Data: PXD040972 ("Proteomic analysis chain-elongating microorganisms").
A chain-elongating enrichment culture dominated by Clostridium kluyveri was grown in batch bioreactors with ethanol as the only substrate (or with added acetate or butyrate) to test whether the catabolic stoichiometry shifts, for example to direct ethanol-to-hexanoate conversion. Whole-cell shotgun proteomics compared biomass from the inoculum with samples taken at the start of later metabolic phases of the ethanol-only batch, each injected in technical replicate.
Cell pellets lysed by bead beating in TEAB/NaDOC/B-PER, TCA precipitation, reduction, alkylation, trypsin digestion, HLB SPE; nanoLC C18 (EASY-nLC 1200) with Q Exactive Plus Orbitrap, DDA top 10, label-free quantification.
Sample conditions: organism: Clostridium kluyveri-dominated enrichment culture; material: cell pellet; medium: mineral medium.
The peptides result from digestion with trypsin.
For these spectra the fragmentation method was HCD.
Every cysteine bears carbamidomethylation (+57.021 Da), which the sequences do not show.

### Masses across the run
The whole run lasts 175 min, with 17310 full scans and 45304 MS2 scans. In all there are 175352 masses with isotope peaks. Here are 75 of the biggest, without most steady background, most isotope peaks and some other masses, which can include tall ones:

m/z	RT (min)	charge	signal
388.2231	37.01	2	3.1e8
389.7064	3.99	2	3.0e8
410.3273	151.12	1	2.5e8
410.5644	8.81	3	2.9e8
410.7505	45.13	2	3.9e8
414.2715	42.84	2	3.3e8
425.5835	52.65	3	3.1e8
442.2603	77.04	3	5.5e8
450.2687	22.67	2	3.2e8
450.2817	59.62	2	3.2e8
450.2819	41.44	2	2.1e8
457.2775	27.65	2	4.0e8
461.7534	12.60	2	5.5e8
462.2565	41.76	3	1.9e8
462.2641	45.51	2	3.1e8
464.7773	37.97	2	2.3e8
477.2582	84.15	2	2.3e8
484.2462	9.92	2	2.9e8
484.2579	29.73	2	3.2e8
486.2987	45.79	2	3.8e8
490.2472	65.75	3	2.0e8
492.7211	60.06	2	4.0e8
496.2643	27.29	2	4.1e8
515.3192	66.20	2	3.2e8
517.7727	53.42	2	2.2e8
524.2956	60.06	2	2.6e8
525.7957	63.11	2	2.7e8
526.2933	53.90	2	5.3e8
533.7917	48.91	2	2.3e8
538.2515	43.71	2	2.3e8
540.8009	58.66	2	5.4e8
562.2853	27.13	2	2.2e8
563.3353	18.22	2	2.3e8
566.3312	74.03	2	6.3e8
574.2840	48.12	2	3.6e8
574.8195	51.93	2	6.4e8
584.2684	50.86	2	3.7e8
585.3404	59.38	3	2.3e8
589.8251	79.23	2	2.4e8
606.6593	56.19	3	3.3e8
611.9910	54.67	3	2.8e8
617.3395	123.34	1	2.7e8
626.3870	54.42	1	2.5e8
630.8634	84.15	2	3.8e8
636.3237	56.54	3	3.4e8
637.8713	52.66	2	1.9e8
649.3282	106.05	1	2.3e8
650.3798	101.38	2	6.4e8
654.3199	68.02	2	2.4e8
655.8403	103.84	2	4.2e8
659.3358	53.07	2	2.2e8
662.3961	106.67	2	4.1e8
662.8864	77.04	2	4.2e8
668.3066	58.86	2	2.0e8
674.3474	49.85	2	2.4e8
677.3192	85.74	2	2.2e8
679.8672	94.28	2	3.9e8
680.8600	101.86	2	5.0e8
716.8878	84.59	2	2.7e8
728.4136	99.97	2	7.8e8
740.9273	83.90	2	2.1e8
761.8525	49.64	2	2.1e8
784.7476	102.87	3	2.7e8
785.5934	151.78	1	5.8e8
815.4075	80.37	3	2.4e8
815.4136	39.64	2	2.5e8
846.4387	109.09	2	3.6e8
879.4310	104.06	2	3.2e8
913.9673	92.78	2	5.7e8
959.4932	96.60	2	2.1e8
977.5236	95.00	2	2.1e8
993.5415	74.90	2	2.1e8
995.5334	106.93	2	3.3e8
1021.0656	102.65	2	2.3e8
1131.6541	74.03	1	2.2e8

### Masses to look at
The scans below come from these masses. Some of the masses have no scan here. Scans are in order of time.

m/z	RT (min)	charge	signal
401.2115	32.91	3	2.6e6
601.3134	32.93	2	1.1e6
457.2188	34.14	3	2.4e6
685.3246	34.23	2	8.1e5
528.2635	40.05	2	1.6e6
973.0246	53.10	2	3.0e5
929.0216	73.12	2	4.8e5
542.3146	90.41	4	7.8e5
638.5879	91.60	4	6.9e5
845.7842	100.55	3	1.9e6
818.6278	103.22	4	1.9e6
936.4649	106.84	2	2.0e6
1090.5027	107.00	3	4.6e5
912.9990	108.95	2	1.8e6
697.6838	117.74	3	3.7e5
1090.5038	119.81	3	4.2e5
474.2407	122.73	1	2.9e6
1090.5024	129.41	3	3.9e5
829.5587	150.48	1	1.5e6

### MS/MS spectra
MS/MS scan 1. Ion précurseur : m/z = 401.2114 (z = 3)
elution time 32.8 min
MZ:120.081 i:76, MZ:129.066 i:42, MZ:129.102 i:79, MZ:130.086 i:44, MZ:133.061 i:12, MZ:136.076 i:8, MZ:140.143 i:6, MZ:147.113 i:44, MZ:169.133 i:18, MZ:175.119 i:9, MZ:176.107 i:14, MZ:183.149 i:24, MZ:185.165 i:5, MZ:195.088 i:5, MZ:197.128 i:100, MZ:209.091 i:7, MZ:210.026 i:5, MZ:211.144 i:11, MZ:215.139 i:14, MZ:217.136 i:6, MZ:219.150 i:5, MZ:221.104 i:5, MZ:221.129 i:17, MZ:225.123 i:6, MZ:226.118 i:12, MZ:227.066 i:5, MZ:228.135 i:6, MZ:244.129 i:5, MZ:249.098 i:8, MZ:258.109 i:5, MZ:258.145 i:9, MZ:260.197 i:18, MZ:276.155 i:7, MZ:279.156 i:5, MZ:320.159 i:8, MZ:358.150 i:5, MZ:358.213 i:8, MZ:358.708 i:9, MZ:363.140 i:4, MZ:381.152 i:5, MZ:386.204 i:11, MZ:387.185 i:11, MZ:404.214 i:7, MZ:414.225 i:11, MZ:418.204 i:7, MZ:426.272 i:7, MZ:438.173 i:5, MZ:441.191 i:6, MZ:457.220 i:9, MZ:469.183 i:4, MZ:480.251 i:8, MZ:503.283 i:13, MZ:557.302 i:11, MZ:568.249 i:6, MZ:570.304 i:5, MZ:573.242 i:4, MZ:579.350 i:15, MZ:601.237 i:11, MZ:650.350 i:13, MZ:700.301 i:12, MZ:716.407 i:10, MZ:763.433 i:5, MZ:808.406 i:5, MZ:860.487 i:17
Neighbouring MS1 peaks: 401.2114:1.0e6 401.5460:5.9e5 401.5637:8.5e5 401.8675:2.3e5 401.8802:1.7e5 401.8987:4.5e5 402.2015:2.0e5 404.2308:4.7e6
Interpretation: EIDQHGYVIK - 99%
Annotated peaks: 147.113 y(1); 260.197 y(2); 579.350 y(5); 716.407 y(6); 358.708 y(6)²⁺; 480.251 y(8)²⁺; 129.102 y(1)-H2O; 130.086 y(1)-NH3; 414.225 y(7)-NH3²⁺; 225.123 b(2)-H2O; 215.139 a(2); 320.159 int. GYV; 358.150 int. HGY; 381.152 int. DQH; 438.173 int. DQHG; 457.220 int. HGYV; 136.076 imm(Y)

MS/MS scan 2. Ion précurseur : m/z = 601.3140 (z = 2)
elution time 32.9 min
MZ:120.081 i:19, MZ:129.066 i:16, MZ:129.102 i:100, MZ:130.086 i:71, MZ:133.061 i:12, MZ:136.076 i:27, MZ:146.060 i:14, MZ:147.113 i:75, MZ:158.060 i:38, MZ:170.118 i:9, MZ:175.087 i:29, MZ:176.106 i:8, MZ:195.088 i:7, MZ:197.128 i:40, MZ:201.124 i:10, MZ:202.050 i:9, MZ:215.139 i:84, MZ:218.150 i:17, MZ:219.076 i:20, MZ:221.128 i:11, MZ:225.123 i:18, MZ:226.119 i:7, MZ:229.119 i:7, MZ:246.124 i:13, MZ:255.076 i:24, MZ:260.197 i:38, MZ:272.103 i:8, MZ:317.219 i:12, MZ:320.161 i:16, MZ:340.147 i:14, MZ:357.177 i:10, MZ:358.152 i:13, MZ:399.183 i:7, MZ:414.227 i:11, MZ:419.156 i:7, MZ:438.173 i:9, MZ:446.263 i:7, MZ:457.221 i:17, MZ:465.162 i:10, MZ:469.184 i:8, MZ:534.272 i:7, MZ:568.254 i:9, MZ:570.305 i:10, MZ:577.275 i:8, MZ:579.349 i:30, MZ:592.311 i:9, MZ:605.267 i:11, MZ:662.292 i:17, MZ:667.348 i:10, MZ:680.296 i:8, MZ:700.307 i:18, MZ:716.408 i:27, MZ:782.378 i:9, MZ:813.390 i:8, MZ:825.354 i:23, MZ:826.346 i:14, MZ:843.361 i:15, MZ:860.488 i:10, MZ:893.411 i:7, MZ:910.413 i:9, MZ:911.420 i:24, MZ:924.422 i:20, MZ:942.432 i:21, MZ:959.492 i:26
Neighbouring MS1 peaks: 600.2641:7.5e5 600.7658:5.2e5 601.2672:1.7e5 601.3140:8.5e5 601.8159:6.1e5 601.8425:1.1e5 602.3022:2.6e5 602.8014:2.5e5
The same neutral mass as scan 1, in a different charge state and at about the same time. Shared peaks include that scan's y(1), y(2), y(5) and y(6).
Interpretation: EIDQHGYVIK - 99%
Annotated peaks: 147.113 y(1); 260.197 y(2); 579.349 y(5); 716.408 y(6); 959.492 y(8); 680.296 b(6); 843.361 b(7); 942.432 b(8); 129.102 y(1)-H2O; 130.086 y(1)-NH3; 414.227 y(7)-NH3²⁺; 225.123 b(2)-H2O; 340.147 b(3)-H2O; 605.267 b(5)-H2O; 662.292 b(6)-H2O; 825.354 b(7)-H2O; 924.422 b(8)-H2O; 215.139 a(2); 592.311 precursor-H2O²⁺; 195.088 int. HG; 201.124 int. ID-CO; 229.119 int. ID; 320.161 int. GYV; 357.177 int. IDQ; 358.152 int. HGY; 438.173 int. DQHG; 457.221 int. HGYV; 136.076 imm(Y)

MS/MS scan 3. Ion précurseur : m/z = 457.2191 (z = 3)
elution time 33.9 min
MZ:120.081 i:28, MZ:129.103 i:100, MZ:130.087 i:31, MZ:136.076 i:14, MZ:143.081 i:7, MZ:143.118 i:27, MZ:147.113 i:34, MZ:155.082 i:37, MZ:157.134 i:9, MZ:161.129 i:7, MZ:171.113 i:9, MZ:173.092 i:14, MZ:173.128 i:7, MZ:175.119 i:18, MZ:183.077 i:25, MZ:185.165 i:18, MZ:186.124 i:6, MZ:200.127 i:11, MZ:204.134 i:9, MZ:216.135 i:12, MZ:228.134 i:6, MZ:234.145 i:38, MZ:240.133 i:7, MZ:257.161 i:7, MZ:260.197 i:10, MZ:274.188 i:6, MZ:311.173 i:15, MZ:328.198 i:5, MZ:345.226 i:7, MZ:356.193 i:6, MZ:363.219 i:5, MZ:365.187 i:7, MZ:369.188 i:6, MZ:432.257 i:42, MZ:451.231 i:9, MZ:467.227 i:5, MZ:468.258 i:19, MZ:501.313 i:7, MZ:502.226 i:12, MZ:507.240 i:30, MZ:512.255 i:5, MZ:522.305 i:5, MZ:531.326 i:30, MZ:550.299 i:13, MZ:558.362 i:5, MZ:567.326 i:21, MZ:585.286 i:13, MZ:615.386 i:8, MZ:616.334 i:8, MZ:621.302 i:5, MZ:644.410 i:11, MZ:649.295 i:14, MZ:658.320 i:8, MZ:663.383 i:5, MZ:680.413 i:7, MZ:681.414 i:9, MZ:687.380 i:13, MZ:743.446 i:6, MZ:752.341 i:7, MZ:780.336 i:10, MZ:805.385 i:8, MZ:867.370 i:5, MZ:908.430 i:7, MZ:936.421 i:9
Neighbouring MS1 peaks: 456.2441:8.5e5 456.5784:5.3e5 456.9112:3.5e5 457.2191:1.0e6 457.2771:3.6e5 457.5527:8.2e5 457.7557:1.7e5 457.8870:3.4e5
Interpretation: EAGVSREEFMSK - 99%
Annotated peaks: 147.113 y(1); 234.145 y(2); 365.187 y(3); 512.255 y(4); 507.240 y(8)²⁺; 585.286 y(10)²⁺; 129.103 y(1)-H2O; 130.087 y(1)-NH3; 216.135 y(2)-H2O; 908.430 y(7)-H2O; 183.077 b(2)-H2O; 173.092 a(2); 228.134 int. AGV; 502.226 int. SREE; 120.081 imm(F)

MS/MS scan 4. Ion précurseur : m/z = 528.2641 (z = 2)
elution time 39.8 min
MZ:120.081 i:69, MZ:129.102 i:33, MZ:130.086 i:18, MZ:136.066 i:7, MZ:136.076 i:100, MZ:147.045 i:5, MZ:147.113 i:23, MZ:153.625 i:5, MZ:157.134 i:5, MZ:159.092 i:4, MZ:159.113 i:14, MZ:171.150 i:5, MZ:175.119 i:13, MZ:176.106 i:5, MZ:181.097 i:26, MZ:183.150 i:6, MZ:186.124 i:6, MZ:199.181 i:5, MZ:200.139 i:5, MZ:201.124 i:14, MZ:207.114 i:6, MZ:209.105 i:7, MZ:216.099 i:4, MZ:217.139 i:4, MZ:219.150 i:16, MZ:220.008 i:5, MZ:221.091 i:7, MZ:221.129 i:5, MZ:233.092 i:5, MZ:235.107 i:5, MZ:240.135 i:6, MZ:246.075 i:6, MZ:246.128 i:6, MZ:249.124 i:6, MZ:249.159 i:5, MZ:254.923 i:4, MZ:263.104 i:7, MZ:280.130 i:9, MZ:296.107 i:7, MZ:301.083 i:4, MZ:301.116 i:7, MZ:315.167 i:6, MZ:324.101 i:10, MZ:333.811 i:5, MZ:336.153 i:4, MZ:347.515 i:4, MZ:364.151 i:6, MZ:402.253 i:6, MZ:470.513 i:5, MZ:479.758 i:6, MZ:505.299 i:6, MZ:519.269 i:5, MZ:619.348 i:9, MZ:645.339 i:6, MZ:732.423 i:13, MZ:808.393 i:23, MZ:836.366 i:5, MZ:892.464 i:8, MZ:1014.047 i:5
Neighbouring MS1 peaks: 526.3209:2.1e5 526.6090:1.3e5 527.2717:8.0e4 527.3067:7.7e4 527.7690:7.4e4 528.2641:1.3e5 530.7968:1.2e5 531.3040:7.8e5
Interpretation: YCINSASIK - 90%
Annotated peaks: 147.113 y(1); 505.299 y(5); 619.348 y(6); 732.423 y(7); 892.464 y(8); 324.101 b(2); 129.102 y(1)-H2O; 130.086 y(1)-NH3; 201.124 y(4)-NH3²⁺; 296.107 a(2); 315.167 int. INS; 136.076 imm(Y)

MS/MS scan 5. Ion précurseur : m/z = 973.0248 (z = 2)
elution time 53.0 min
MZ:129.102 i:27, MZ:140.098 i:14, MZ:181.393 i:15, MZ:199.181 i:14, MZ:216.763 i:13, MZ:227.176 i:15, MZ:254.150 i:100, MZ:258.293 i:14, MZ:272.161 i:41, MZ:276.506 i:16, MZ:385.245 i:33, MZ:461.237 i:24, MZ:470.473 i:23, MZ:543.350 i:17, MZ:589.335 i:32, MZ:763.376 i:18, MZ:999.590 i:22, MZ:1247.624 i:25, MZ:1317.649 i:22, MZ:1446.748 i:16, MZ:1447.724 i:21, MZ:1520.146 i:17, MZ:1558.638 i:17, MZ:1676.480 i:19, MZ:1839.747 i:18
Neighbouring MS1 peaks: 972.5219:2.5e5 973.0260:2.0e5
Interpretation: GTLLLAQNTSEQVKENAK isolated at M+1 - 90%
Annotated peaks: 461.237 y(4); 589.335 y(5); 1247.624 y(11); 272.161 b(3); 385.245 b(4); 129.102 y(1)-H2O; 254.150 b(3)-H2O; 199.181 int. LL-CO; 227.176 int. LL

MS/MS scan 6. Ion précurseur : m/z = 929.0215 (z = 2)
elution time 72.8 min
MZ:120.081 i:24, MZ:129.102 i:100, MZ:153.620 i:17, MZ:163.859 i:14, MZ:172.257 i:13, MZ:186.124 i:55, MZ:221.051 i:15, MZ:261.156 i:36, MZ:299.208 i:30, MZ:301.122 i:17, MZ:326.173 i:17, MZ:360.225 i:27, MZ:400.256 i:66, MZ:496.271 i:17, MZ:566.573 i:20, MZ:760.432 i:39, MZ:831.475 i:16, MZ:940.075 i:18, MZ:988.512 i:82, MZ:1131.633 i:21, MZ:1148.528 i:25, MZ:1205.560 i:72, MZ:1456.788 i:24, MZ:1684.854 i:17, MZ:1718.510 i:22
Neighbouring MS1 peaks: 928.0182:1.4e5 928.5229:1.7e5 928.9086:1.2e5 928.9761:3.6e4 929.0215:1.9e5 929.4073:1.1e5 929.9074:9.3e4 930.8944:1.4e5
Interpretation: IGKTPVEVAEAPGFVVNK isolated at M+2 - 90%
Annotated peaks: 261.156 y(2); 360.225 y(3); 760.432 y(7); 831.475 y(8); 299.208 b(3); 400.256 b(4); 129.102 y(1)-H2O; 326.173 int. PVE; 120.081 imm(F)

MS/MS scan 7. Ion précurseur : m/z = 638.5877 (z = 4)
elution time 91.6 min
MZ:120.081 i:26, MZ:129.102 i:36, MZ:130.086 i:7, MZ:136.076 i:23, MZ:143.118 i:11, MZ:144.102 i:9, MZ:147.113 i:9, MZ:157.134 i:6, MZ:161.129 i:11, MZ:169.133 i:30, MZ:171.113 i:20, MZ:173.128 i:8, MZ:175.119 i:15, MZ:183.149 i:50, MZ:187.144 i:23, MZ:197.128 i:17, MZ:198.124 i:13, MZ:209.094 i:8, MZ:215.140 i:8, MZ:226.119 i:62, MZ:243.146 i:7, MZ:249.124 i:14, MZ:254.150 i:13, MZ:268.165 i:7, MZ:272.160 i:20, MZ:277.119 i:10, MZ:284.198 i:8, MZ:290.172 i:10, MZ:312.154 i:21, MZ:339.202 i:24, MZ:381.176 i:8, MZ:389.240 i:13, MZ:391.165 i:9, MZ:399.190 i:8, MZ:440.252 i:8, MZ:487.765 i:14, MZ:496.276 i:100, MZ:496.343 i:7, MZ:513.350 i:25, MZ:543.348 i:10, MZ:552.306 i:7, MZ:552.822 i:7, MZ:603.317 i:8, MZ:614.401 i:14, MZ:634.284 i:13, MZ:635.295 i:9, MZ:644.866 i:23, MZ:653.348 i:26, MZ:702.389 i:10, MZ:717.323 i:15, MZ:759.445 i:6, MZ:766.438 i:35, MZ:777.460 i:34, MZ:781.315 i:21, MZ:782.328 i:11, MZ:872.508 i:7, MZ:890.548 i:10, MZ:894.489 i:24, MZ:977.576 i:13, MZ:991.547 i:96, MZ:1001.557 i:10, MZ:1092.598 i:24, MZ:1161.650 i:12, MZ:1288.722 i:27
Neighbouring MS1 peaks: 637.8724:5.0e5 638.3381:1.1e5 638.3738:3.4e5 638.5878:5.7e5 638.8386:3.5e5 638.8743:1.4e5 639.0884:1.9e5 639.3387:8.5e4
Interpretation: NKFEDM(ox)PIGTIPVDSIYTPIKR isolated at M+1 - 99%
Annotated peaks: 175.119 y(1); 513.350 y(4); 614.401 y(5); 777.460 y(6); 389.240 y(6)²⁺; 890.548 y(7); 977.576 y(8); 1092.598 y(9); 1288.722 y(11); 644.866 y(11)²⁺; 243.146 b(2); 634.284 b(5); 781.315 b(6); 391.165 b(6)²⁺; 759.445 y(6)-H2O; 226.119 b(2)-NH3; 717.323 b(6)-CH4SO; 254.150 int. IGT-H2O; 268.165 int. PIG; 272.160 int. IGT; 312.154 int. PVD; 399.190 int. PVDS; 120.081 imm(F); 136.076 imm(Y)

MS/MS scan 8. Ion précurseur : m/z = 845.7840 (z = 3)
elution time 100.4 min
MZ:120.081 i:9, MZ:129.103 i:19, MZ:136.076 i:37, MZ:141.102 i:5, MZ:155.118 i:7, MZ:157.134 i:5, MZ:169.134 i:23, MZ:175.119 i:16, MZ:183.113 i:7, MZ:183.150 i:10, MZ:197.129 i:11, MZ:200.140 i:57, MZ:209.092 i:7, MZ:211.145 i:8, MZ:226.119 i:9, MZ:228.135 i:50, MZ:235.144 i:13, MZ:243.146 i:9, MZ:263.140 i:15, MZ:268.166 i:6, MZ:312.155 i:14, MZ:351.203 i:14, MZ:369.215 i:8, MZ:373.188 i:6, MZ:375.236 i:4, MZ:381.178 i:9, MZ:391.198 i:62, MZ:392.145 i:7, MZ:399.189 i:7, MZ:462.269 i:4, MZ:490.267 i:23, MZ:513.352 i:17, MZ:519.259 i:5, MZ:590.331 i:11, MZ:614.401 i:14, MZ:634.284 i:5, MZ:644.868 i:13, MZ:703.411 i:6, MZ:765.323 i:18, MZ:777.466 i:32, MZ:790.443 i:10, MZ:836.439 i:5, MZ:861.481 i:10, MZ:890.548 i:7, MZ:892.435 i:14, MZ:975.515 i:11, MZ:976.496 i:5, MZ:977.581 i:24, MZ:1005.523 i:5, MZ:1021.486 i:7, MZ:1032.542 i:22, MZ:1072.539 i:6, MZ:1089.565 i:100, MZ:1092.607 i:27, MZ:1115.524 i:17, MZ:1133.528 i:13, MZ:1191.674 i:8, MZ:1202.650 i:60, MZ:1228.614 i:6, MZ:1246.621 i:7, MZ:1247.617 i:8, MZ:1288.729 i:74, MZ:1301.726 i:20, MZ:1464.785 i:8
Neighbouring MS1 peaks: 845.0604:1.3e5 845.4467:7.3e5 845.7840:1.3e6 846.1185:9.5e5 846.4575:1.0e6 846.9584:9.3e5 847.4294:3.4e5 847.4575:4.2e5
Interpretation: NKFEDMPIGTIPVDSIYTPIKR isolated at M+1 - 99%
Annotated peaks: 175.119 y(1); 513.352 y(4); 614.401 y(5); 777.466 y(6); 890.548 y(7); 977.581 y(8); 1092.607 y(9); 1191.674 y(10); 1288.729 y(11); 644.868 y(11)²⁺; 243.146 b(2); 519.259 b(4); 634.284 b(5); 765.323 b(6); 1133.528 b(10); 1246.621 b(11); 200.140 y(3)-NH3²⁺; 226.119 b(2)-NH3; 373.188 b(3)-NH3; 1115.524 b(10)-H2O; 1228.614 b(11)-H2O; 169.134 int. PV-CO; 183.150 int. PI-CO; 197.129 int. PV; 211.145 int. PI; 268.166 int. PIG; 312.155 int. PVD; 369.215 int. PIGT; 392.145 int. FED; 399.189 int. PVDS; 120.081 imm(F); 136.076 imm(Y); 1247.617 b(11)+i

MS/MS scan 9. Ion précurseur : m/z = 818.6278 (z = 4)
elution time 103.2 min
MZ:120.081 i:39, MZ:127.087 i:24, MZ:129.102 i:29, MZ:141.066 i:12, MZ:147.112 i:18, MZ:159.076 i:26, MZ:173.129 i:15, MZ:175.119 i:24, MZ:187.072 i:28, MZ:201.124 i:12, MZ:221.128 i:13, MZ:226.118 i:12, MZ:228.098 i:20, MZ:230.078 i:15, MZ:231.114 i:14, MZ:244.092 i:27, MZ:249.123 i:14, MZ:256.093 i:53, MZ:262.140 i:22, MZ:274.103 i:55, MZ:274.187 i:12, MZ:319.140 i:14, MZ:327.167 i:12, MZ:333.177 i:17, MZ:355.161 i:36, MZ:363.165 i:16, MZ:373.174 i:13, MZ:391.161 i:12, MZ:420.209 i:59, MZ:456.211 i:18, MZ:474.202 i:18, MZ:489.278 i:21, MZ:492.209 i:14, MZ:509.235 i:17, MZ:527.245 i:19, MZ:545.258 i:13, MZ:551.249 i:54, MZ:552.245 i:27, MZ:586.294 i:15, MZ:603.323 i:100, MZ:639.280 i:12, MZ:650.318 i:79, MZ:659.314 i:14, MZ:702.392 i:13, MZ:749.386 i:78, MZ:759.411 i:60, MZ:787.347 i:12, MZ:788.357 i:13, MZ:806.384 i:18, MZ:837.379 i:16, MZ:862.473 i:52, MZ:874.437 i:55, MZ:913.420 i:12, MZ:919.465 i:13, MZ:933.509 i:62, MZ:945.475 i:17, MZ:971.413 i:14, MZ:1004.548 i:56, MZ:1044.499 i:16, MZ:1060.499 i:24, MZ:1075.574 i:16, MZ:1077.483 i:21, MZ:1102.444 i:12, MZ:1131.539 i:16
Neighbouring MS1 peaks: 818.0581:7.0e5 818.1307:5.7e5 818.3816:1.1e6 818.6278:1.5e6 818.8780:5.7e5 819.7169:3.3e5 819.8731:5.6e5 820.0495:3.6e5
Interpretation: AGDFTFSIDGTNADADRADVVADAN(deam)GVNNTVR isolated at M+2 - 90%
Annotated peaks: 175.119 y(1); 274.187 y(2); 489.278 y(4); 603.323 y(5); 702.392 y(6); 759.411 y(7); 874.437 y(8); 945.475 y(9); 1060.499 y(10); 1131.539 y(11); 244.092 b(3); 391.161 b(4); 492.209 b(5); 639.280 b(6); 586.294 y(5)-NH3; 474.202 b(5)-H2O; 363.165 a(4); 256.093 int. DGT-H2O; 274.103 int. DGT; 373.174 int. SIDG; 120.081 imm(F)

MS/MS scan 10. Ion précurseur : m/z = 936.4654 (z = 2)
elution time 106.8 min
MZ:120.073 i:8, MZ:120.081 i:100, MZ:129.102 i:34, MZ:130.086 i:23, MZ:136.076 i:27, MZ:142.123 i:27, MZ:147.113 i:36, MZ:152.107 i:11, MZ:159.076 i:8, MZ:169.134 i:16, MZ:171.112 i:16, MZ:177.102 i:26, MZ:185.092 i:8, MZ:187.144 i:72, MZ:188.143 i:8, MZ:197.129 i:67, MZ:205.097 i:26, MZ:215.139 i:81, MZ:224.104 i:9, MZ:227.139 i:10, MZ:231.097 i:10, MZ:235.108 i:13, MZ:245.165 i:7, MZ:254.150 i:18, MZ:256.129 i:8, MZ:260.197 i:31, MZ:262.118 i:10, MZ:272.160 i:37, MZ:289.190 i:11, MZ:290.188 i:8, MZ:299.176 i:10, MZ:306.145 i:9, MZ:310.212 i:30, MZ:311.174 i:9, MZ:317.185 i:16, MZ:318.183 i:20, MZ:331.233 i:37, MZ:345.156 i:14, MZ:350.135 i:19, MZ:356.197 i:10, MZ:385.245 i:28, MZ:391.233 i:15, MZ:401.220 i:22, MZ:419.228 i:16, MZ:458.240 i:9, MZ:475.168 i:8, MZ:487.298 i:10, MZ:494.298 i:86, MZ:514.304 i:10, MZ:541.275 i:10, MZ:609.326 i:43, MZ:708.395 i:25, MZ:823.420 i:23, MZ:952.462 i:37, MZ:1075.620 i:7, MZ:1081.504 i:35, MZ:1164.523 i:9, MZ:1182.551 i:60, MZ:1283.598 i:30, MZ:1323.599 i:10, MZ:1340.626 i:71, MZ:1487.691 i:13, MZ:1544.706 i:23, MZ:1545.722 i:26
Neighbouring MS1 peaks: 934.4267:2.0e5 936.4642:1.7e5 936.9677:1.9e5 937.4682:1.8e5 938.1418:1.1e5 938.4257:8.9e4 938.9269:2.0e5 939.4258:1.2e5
Interpretation: LTLGFGTTEEDVDYALK - 99%
Annotated peaks: 147.113 y(1); 260.197 y(2); 331.233 y(3); 494.298 y(4); 609.326 y(5); 708.395 y(6); 823.420 y(7); 952.462 y(8); 1081.504 y(9); 1182.551 y(10); 1283.598 y(11); 1340.626 y(12); 1487.691 y(13); 1544.706 y(14); 215.139 b(2); 385.245 b(4); 129.102 y(1)-H2O; 130.086 y(1)-NH3; 1323.599 y(12)-NH3; 197.129 b(2)-H2O; 310.212 b(3)-H2O; 514.304 b(5)-H2O; 187.144 a(2); 159.076 int. GT; 171.112 int. LG; 177.102 int. GF-CO; 205.097 int. GF; 231.097 int. TE; 235.108 int. YA; 254.150 int. TLG-H2O; 262.118 int. GFG; 272.160 int. TLG; 306.145 int. FGT; 318.183 int. LGF; 350.135 int. DYA; 419.228 int. TLGF; 475.168 int. TEED; 120.081 imm(F); 136.076 imm(Y); 1545.722 y(14)+i

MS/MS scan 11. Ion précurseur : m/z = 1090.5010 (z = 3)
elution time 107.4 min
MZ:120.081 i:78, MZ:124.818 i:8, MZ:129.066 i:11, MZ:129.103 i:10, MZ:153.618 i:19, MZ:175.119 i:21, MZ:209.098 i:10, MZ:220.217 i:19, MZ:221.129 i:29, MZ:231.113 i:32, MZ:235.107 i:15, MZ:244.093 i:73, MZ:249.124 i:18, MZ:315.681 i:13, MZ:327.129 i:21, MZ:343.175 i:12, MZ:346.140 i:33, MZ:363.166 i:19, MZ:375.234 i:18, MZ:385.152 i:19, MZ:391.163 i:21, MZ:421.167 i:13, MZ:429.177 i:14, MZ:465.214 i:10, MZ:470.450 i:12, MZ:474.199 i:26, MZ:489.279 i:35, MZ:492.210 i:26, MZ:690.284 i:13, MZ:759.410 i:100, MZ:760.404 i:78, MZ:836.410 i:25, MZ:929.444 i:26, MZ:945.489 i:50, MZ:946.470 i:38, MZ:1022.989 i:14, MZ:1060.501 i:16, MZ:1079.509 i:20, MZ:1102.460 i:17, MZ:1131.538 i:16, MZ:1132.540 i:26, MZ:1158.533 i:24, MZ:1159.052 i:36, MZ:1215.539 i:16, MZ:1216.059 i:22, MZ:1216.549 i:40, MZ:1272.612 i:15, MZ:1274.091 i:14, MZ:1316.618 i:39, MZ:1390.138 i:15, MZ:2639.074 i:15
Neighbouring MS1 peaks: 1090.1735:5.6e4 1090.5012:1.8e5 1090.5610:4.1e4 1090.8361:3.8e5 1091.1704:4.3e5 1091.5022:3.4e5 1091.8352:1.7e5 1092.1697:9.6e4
Interpretation: AGDFTFSIDGTNADADRADVVADAN(deam)GVNNTVR - 95%
Annotated peaks: 175.119 y(1); 375.234 y(3); 489.279 y(4); 759.410 y(7); 1060.501 y(10); 1131.538 y(11); 929.444 y(18)²⁺; 1079.509 y(21)²⁺; 1158.533 y(23)²⁺; 1216.059 y(24)²⁺; 1272.612 y(25)²⁺; 129.066 b(2); 244.093 b(3); 391.163 b(4); 492.210 b(5); 474.199 b(5)-H2O; 363.166 a(4); 221.129 int. FT-CO; 231.113 int. FT-H2O; 235.107 int. FS; 249.124 int. FT; 343.175 int. ADR; 120.081 imm(F)

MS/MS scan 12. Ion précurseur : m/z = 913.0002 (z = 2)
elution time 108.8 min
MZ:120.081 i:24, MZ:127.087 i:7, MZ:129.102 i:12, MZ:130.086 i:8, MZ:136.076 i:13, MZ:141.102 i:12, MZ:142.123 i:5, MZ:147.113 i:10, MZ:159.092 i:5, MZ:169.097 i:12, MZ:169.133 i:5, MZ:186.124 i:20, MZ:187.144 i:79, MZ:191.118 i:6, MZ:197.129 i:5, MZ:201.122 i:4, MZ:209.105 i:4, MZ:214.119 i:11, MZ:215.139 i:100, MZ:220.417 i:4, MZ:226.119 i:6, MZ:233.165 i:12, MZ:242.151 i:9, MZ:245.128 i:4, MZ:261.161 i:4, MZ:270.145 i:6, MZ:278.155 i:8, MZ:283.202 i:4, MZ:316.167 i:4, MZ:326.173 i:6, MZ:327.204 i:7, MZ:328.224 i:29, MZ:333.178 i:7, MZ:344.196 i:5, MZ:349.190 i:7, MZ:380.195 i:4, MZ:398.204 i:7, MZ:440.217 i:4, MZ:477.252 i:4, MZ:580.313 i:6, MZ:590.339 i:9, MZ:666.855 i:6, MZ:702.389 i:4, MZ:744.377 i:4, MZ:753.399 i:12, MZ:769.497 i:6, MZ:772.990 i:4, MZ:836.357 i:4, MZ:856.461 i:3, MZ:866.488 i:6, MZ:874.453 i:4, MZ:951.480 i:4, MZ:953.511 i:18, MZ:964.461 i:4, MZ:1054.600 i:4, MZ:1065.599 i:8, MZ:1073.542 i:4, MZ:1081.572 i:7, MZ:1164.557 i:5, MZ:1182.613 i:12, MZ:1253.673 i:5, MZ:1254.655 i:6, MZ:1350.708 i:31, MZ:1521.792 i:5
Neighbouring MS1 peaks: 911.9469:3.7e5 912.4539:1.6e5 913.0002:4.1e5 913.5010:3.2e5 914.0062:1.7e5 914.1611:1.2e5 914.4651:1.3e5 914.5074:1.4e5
Interpretation: TIIFPATQSIYLQAMK - 99%
Annotated peaks: 147.113 y(1); 278.155 y(2); 349.190 y(3); 477.252 y(4); 590.339 y(5); 753.399 y(6); 866.488 y(7); 953.511 y(8); 1081.572 y(9); 1182.613 y(10); 1253.673 y(11); 1350.708 y(12); 215.139 b(2); 328.224 b(3); 129.102 y(1)-H2O; 130.086 y(1)-NH3; 666.855 y(12)-H2O²⁺; 197.129 b(2)-H2O; 1054.600 b(10)-H2O; 187.144 a(2); 141.102 int. PA-CO; 169.097 int. PA; 201.122 int. SI; 233.165 int. IF-CO; 242.151 int. LQ; 245.128 int. FP; 261.161 int. IF; 270.145 int. PAT; 316.167 int. FPA; 398.204 int. PATQ; 120.081 imm(F); 136.076 imm(Y)

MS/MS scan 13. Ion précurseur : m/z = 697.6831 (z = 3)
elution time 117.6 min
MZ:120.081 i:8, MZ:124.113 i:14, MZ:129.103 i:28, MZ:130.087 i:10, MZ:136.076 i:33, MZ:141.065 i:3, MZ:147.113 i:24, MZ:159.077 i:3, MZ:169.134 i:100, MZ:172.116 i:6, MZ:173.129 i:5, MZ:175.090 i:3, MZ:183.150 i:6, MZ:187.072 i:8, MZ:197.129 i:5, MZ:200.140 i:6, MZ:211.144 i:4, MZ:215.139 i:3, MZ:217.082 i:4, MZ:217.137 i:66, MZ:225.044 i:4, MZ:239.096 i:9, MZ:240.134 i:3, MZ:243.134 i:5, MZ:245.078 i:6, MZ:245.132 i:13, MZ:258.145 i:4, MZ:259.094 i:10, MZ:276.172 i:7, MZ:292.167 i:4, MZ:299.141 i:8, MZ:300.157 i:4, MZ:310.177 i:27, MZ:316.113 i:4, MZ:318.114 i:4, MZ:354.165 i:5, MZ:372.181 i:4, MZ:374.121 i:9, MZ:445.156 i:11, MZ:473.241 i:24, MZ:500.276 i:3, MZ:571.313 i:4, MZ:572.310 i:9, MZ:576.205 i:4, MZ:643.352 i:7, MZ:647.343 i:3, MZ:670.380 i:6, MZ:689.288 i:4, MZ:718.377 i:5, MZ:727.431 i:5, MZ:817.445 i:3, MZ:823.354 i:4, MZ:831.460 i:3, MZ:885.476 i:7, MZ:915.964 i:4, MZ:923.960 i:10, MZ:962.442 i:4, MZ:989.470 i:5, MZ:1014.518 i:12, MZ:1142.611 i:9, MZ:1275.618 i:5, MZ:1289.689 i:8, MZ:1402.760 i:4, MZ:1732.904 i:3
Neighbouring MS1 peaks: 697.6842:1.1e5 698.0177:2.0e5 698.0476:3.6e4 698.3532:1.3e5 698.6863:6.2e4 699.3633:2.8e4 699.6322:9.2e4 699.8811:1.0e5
Interpretation: IMADEELFKELEAVYYK - 99%
Annotated peaks: 147.113 y(1); 310.177 y(2); 473.241 y(3); 572.310 y(4); 643.352 y(5); 885.476 y(7); 1014.518 y(8); 1142.611 y(9); 1289.689 y(10); 1402.760 y(11); 923.960 y(15)²⁺; 989.470 y(16)²⁺; 245.132 b(2); 689.288 b(6); 129.103 y(1)-H2O; 130.087 y(1)-NH3; 292.167 y(2)-H2O; 217.137 a(2); 159.077 int. AD-CO; 187.072 int. AD; 215.139 int. EL-CO; 217.082 int. DE-CO; 240.134 int. KE-H2O; 243.134 int. EL; 245.078 int. DE; 258.145 int. KE; 259.094 int. EE; 276.172 int. FK; 300.157 int. EAV; 316.113 int. ADE; 318.114 int. MAD; 374.121 int. DEE; 445.156 int. ADEE; 500.276 int. KELE; 120.081 imm(F); 136.076 imm(Y)

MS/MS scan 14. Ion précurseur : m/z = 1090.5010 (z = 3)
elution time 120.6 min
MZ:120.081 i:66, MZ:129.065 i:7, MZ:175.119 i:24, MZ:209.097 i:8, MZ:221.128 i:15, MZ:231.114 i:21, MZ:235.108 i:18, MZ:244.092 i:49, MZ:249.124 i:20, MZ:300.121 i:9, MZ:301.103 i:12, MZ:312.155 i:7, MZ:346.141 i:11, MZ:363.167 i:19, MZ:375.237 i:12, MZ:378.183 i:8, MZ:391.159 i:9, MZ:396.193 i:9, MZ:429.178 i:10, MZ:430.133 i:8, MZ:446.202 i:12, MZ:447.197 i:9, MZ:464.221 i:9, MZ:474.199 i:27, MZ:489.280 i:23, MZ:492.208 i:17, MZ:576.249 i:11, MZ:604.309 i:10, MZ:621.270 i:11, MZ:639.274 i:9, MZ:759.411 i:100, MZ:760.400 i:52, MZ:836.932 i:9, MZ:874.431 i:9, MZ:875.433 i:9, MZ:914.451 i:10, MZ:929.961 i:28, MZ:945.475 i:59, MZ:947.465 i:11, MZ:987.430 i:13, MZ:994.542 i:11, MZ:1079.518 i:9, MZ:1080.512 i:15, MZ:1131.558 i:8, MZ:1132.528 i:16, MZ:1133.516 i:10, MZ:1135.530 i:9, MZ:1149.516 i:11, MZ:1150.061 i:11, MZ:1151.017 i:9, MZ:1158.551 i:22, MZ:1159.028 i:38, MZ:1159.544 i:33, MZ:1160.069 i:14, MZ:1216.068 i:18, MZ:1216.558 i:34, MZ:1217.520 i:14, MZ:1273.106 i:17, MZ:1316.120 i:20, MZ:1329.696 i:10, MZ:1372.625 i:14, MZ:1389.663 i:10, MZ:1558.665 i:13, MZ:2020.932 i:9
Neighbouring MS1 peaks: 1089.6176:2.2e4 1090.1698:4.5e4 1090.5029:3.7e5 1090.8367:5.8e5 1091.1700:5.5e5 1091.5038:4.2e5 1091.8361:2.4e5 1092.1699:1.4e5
The same precursor as scan 11, but 13 min later. A modification may sit on another residue here, which would move the fragments between the two sites. Recurring here: scan 11's b(5), y(1), y(3), y(4), y(11), y(21)²⁺, y(23)²⁺ and y(24)²⁺.
Interpretation: AGDFTFSIDGTNADADRADVVADANGVN(deam)NTVR - 75%; or AGDFTFSIDGTNADADRADVVADAN(deam)GVNNTVR - 20%
Annotated peaks, assuming the first: 175.119 y(1); 375.237 y(3); 489.280 y(4); 604.309 y(5); 760.400 y(7); 874.431 y(8); 945.475 y(9); 1131.558 y(11); 1329.696 y(13); 1079.518 y(21)²⁺; 1158.551 y(23)²⁺; 1216.068 y(24)²⁺; 1316.120 y(26)²⁺; 1389.663 y(27)²⁺; 129.065 b(2); 244.092 b(3); 391.159 b(4); 492.208 b(5); 639.274 b(6); 1149.516 y(23)-H2O²⁺; 474.199 b(5)-H2O; 621.270 b(6)-H2O; 363.167 a(4); 221.128 int. FT-CO; 231.114 int. FT-H2O; 235.108 int. FS; 249.124 int. FT; 378.183 int. FTF-H2O; 396.193 int. FTF; 120.081 imm(F); 875.433 y(8)+i

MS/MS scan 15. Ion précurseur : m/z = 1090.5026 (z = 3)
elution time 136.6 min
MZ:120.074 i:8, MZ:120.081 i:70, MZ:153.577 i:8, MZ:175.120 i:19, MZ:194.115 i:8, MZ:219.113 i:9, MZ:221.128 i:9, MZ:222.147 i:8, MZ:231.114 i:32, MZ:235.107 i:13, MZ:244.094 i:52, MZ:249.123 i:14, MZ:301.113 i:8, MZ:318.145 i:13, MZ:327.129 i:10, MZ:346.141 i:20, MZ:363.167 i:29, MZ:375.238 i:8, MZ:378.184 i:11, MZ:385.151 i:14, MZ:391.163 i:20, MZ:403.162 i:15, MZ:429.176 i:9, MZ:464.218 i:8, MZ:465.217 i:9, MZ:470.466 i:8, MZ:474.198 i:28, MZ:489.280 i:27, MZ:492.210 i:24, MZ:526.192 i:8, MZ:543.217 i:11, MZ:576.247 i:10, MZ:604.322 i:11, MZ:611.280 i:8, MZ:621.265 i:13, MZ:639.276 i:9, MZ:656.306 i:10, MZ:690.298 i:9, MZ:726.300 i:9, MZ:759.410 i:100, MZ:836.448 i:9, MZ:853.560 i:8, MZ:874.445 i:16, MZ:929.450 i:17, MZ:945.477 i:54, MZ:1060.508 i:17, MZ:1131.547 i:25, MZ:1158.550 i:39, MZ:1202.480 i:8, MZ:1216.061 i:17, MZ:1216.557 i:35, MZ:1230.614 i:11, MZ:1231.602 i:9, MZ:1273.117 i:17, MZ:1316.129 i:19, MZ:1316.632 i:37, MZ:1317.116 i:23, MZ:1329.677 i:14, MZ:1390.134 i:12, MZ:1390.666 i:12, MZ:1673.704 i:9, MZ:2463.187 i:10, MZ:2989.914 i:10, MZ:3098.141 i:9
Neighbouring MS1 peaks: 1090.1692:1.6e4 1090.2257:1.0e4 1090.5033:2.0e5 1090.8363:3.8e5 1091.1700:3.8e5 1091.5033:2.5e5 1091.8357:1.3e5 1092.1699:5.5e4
Same precursor as scan 11, but 29 min later. The peaks in common include that scan's y(3), y(4), y(7), y(10), y(11), y(18)²⁺, y(23)²⁺ and y(24)²⁺.
Interpretation: AGDFTFSIDGTNADADRADVVADAN(deam)GVNNTVR - 98%
Annotated peaks: 175.120 y(1); 375.238 y(3); 489.280 y(4); 759.410 y(7); 874.445 y(8); 945.477 y(9); 1060.508 y(10); 1131.547 y(11); 1230.614 y(12); 1329.677 y(13); 929.450 y(18)²⁺; 1158.550 y(23)²⁺; 1216.061 y(24)²⁺; 1316.129 y(26)²⁺; 244.094 b(3); 391.163 b(4); 492.210 b(5); 639.276 b(6); 726.300 b(7); 474.198 b(5)-H2O; 621.265 b(6)-H2O; 363.167 a(4); 464.218 a(5); 611.280 a(6); 221.128 int. FT-CO; 231.114 int. FT-H2O; 235.107 int. FS; 249.123 int. FT; 301.113 int. NAD; 120.081 imm(F); 1216.557 y(24)²⁺+i; 1316.632 y(26)²⁺+i

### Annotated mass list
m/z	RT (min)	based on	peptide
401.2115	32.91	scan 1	EIDQHGYVIK
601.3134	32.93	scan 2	EIDQHGYVIK
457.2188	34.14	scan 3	EAGVSREEFMSK
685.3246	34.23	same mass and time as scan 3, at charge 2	EAGVSREEFMSK
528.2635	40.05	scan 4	YCINSASIK
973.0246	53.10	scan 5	GTLLLAQNTSEQVKENAK isolated at M+1
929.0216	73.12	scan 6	IGKTPVEVAEAPGFVVNK isolated at M+2
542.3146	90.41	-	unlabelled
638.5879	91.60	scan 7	NKFEDM(ox)PIGTIPVDSIYTPIKR isolated at M+1
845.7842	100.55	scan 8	NKFEDMPIGTIPVDSIYTPIKR isolated at M+1
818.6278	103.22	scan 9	AGDFTFSIDGTNADADRADVVADAN(deam)GVNNTVR isolated at M+2
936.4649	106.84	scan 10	LTLGFGTTEEDVDYALK
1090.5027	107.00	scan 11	AGDFTFSIDGTNADADRADVVADAN(deam)GVNNTVR
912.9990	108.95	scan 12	TIIFPATQSIYLQAMK
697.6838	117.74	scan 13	IMADEELFKELEAVYYK
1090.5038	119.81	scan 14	AGDFTFSIDGTNADADRADVVADANGVN(deam)NTVR (site uncertain)
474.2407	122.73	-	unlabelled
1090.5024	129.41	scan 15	AGDFTFSIDGTNADADRADVVADAN(deam)GVNNTVR
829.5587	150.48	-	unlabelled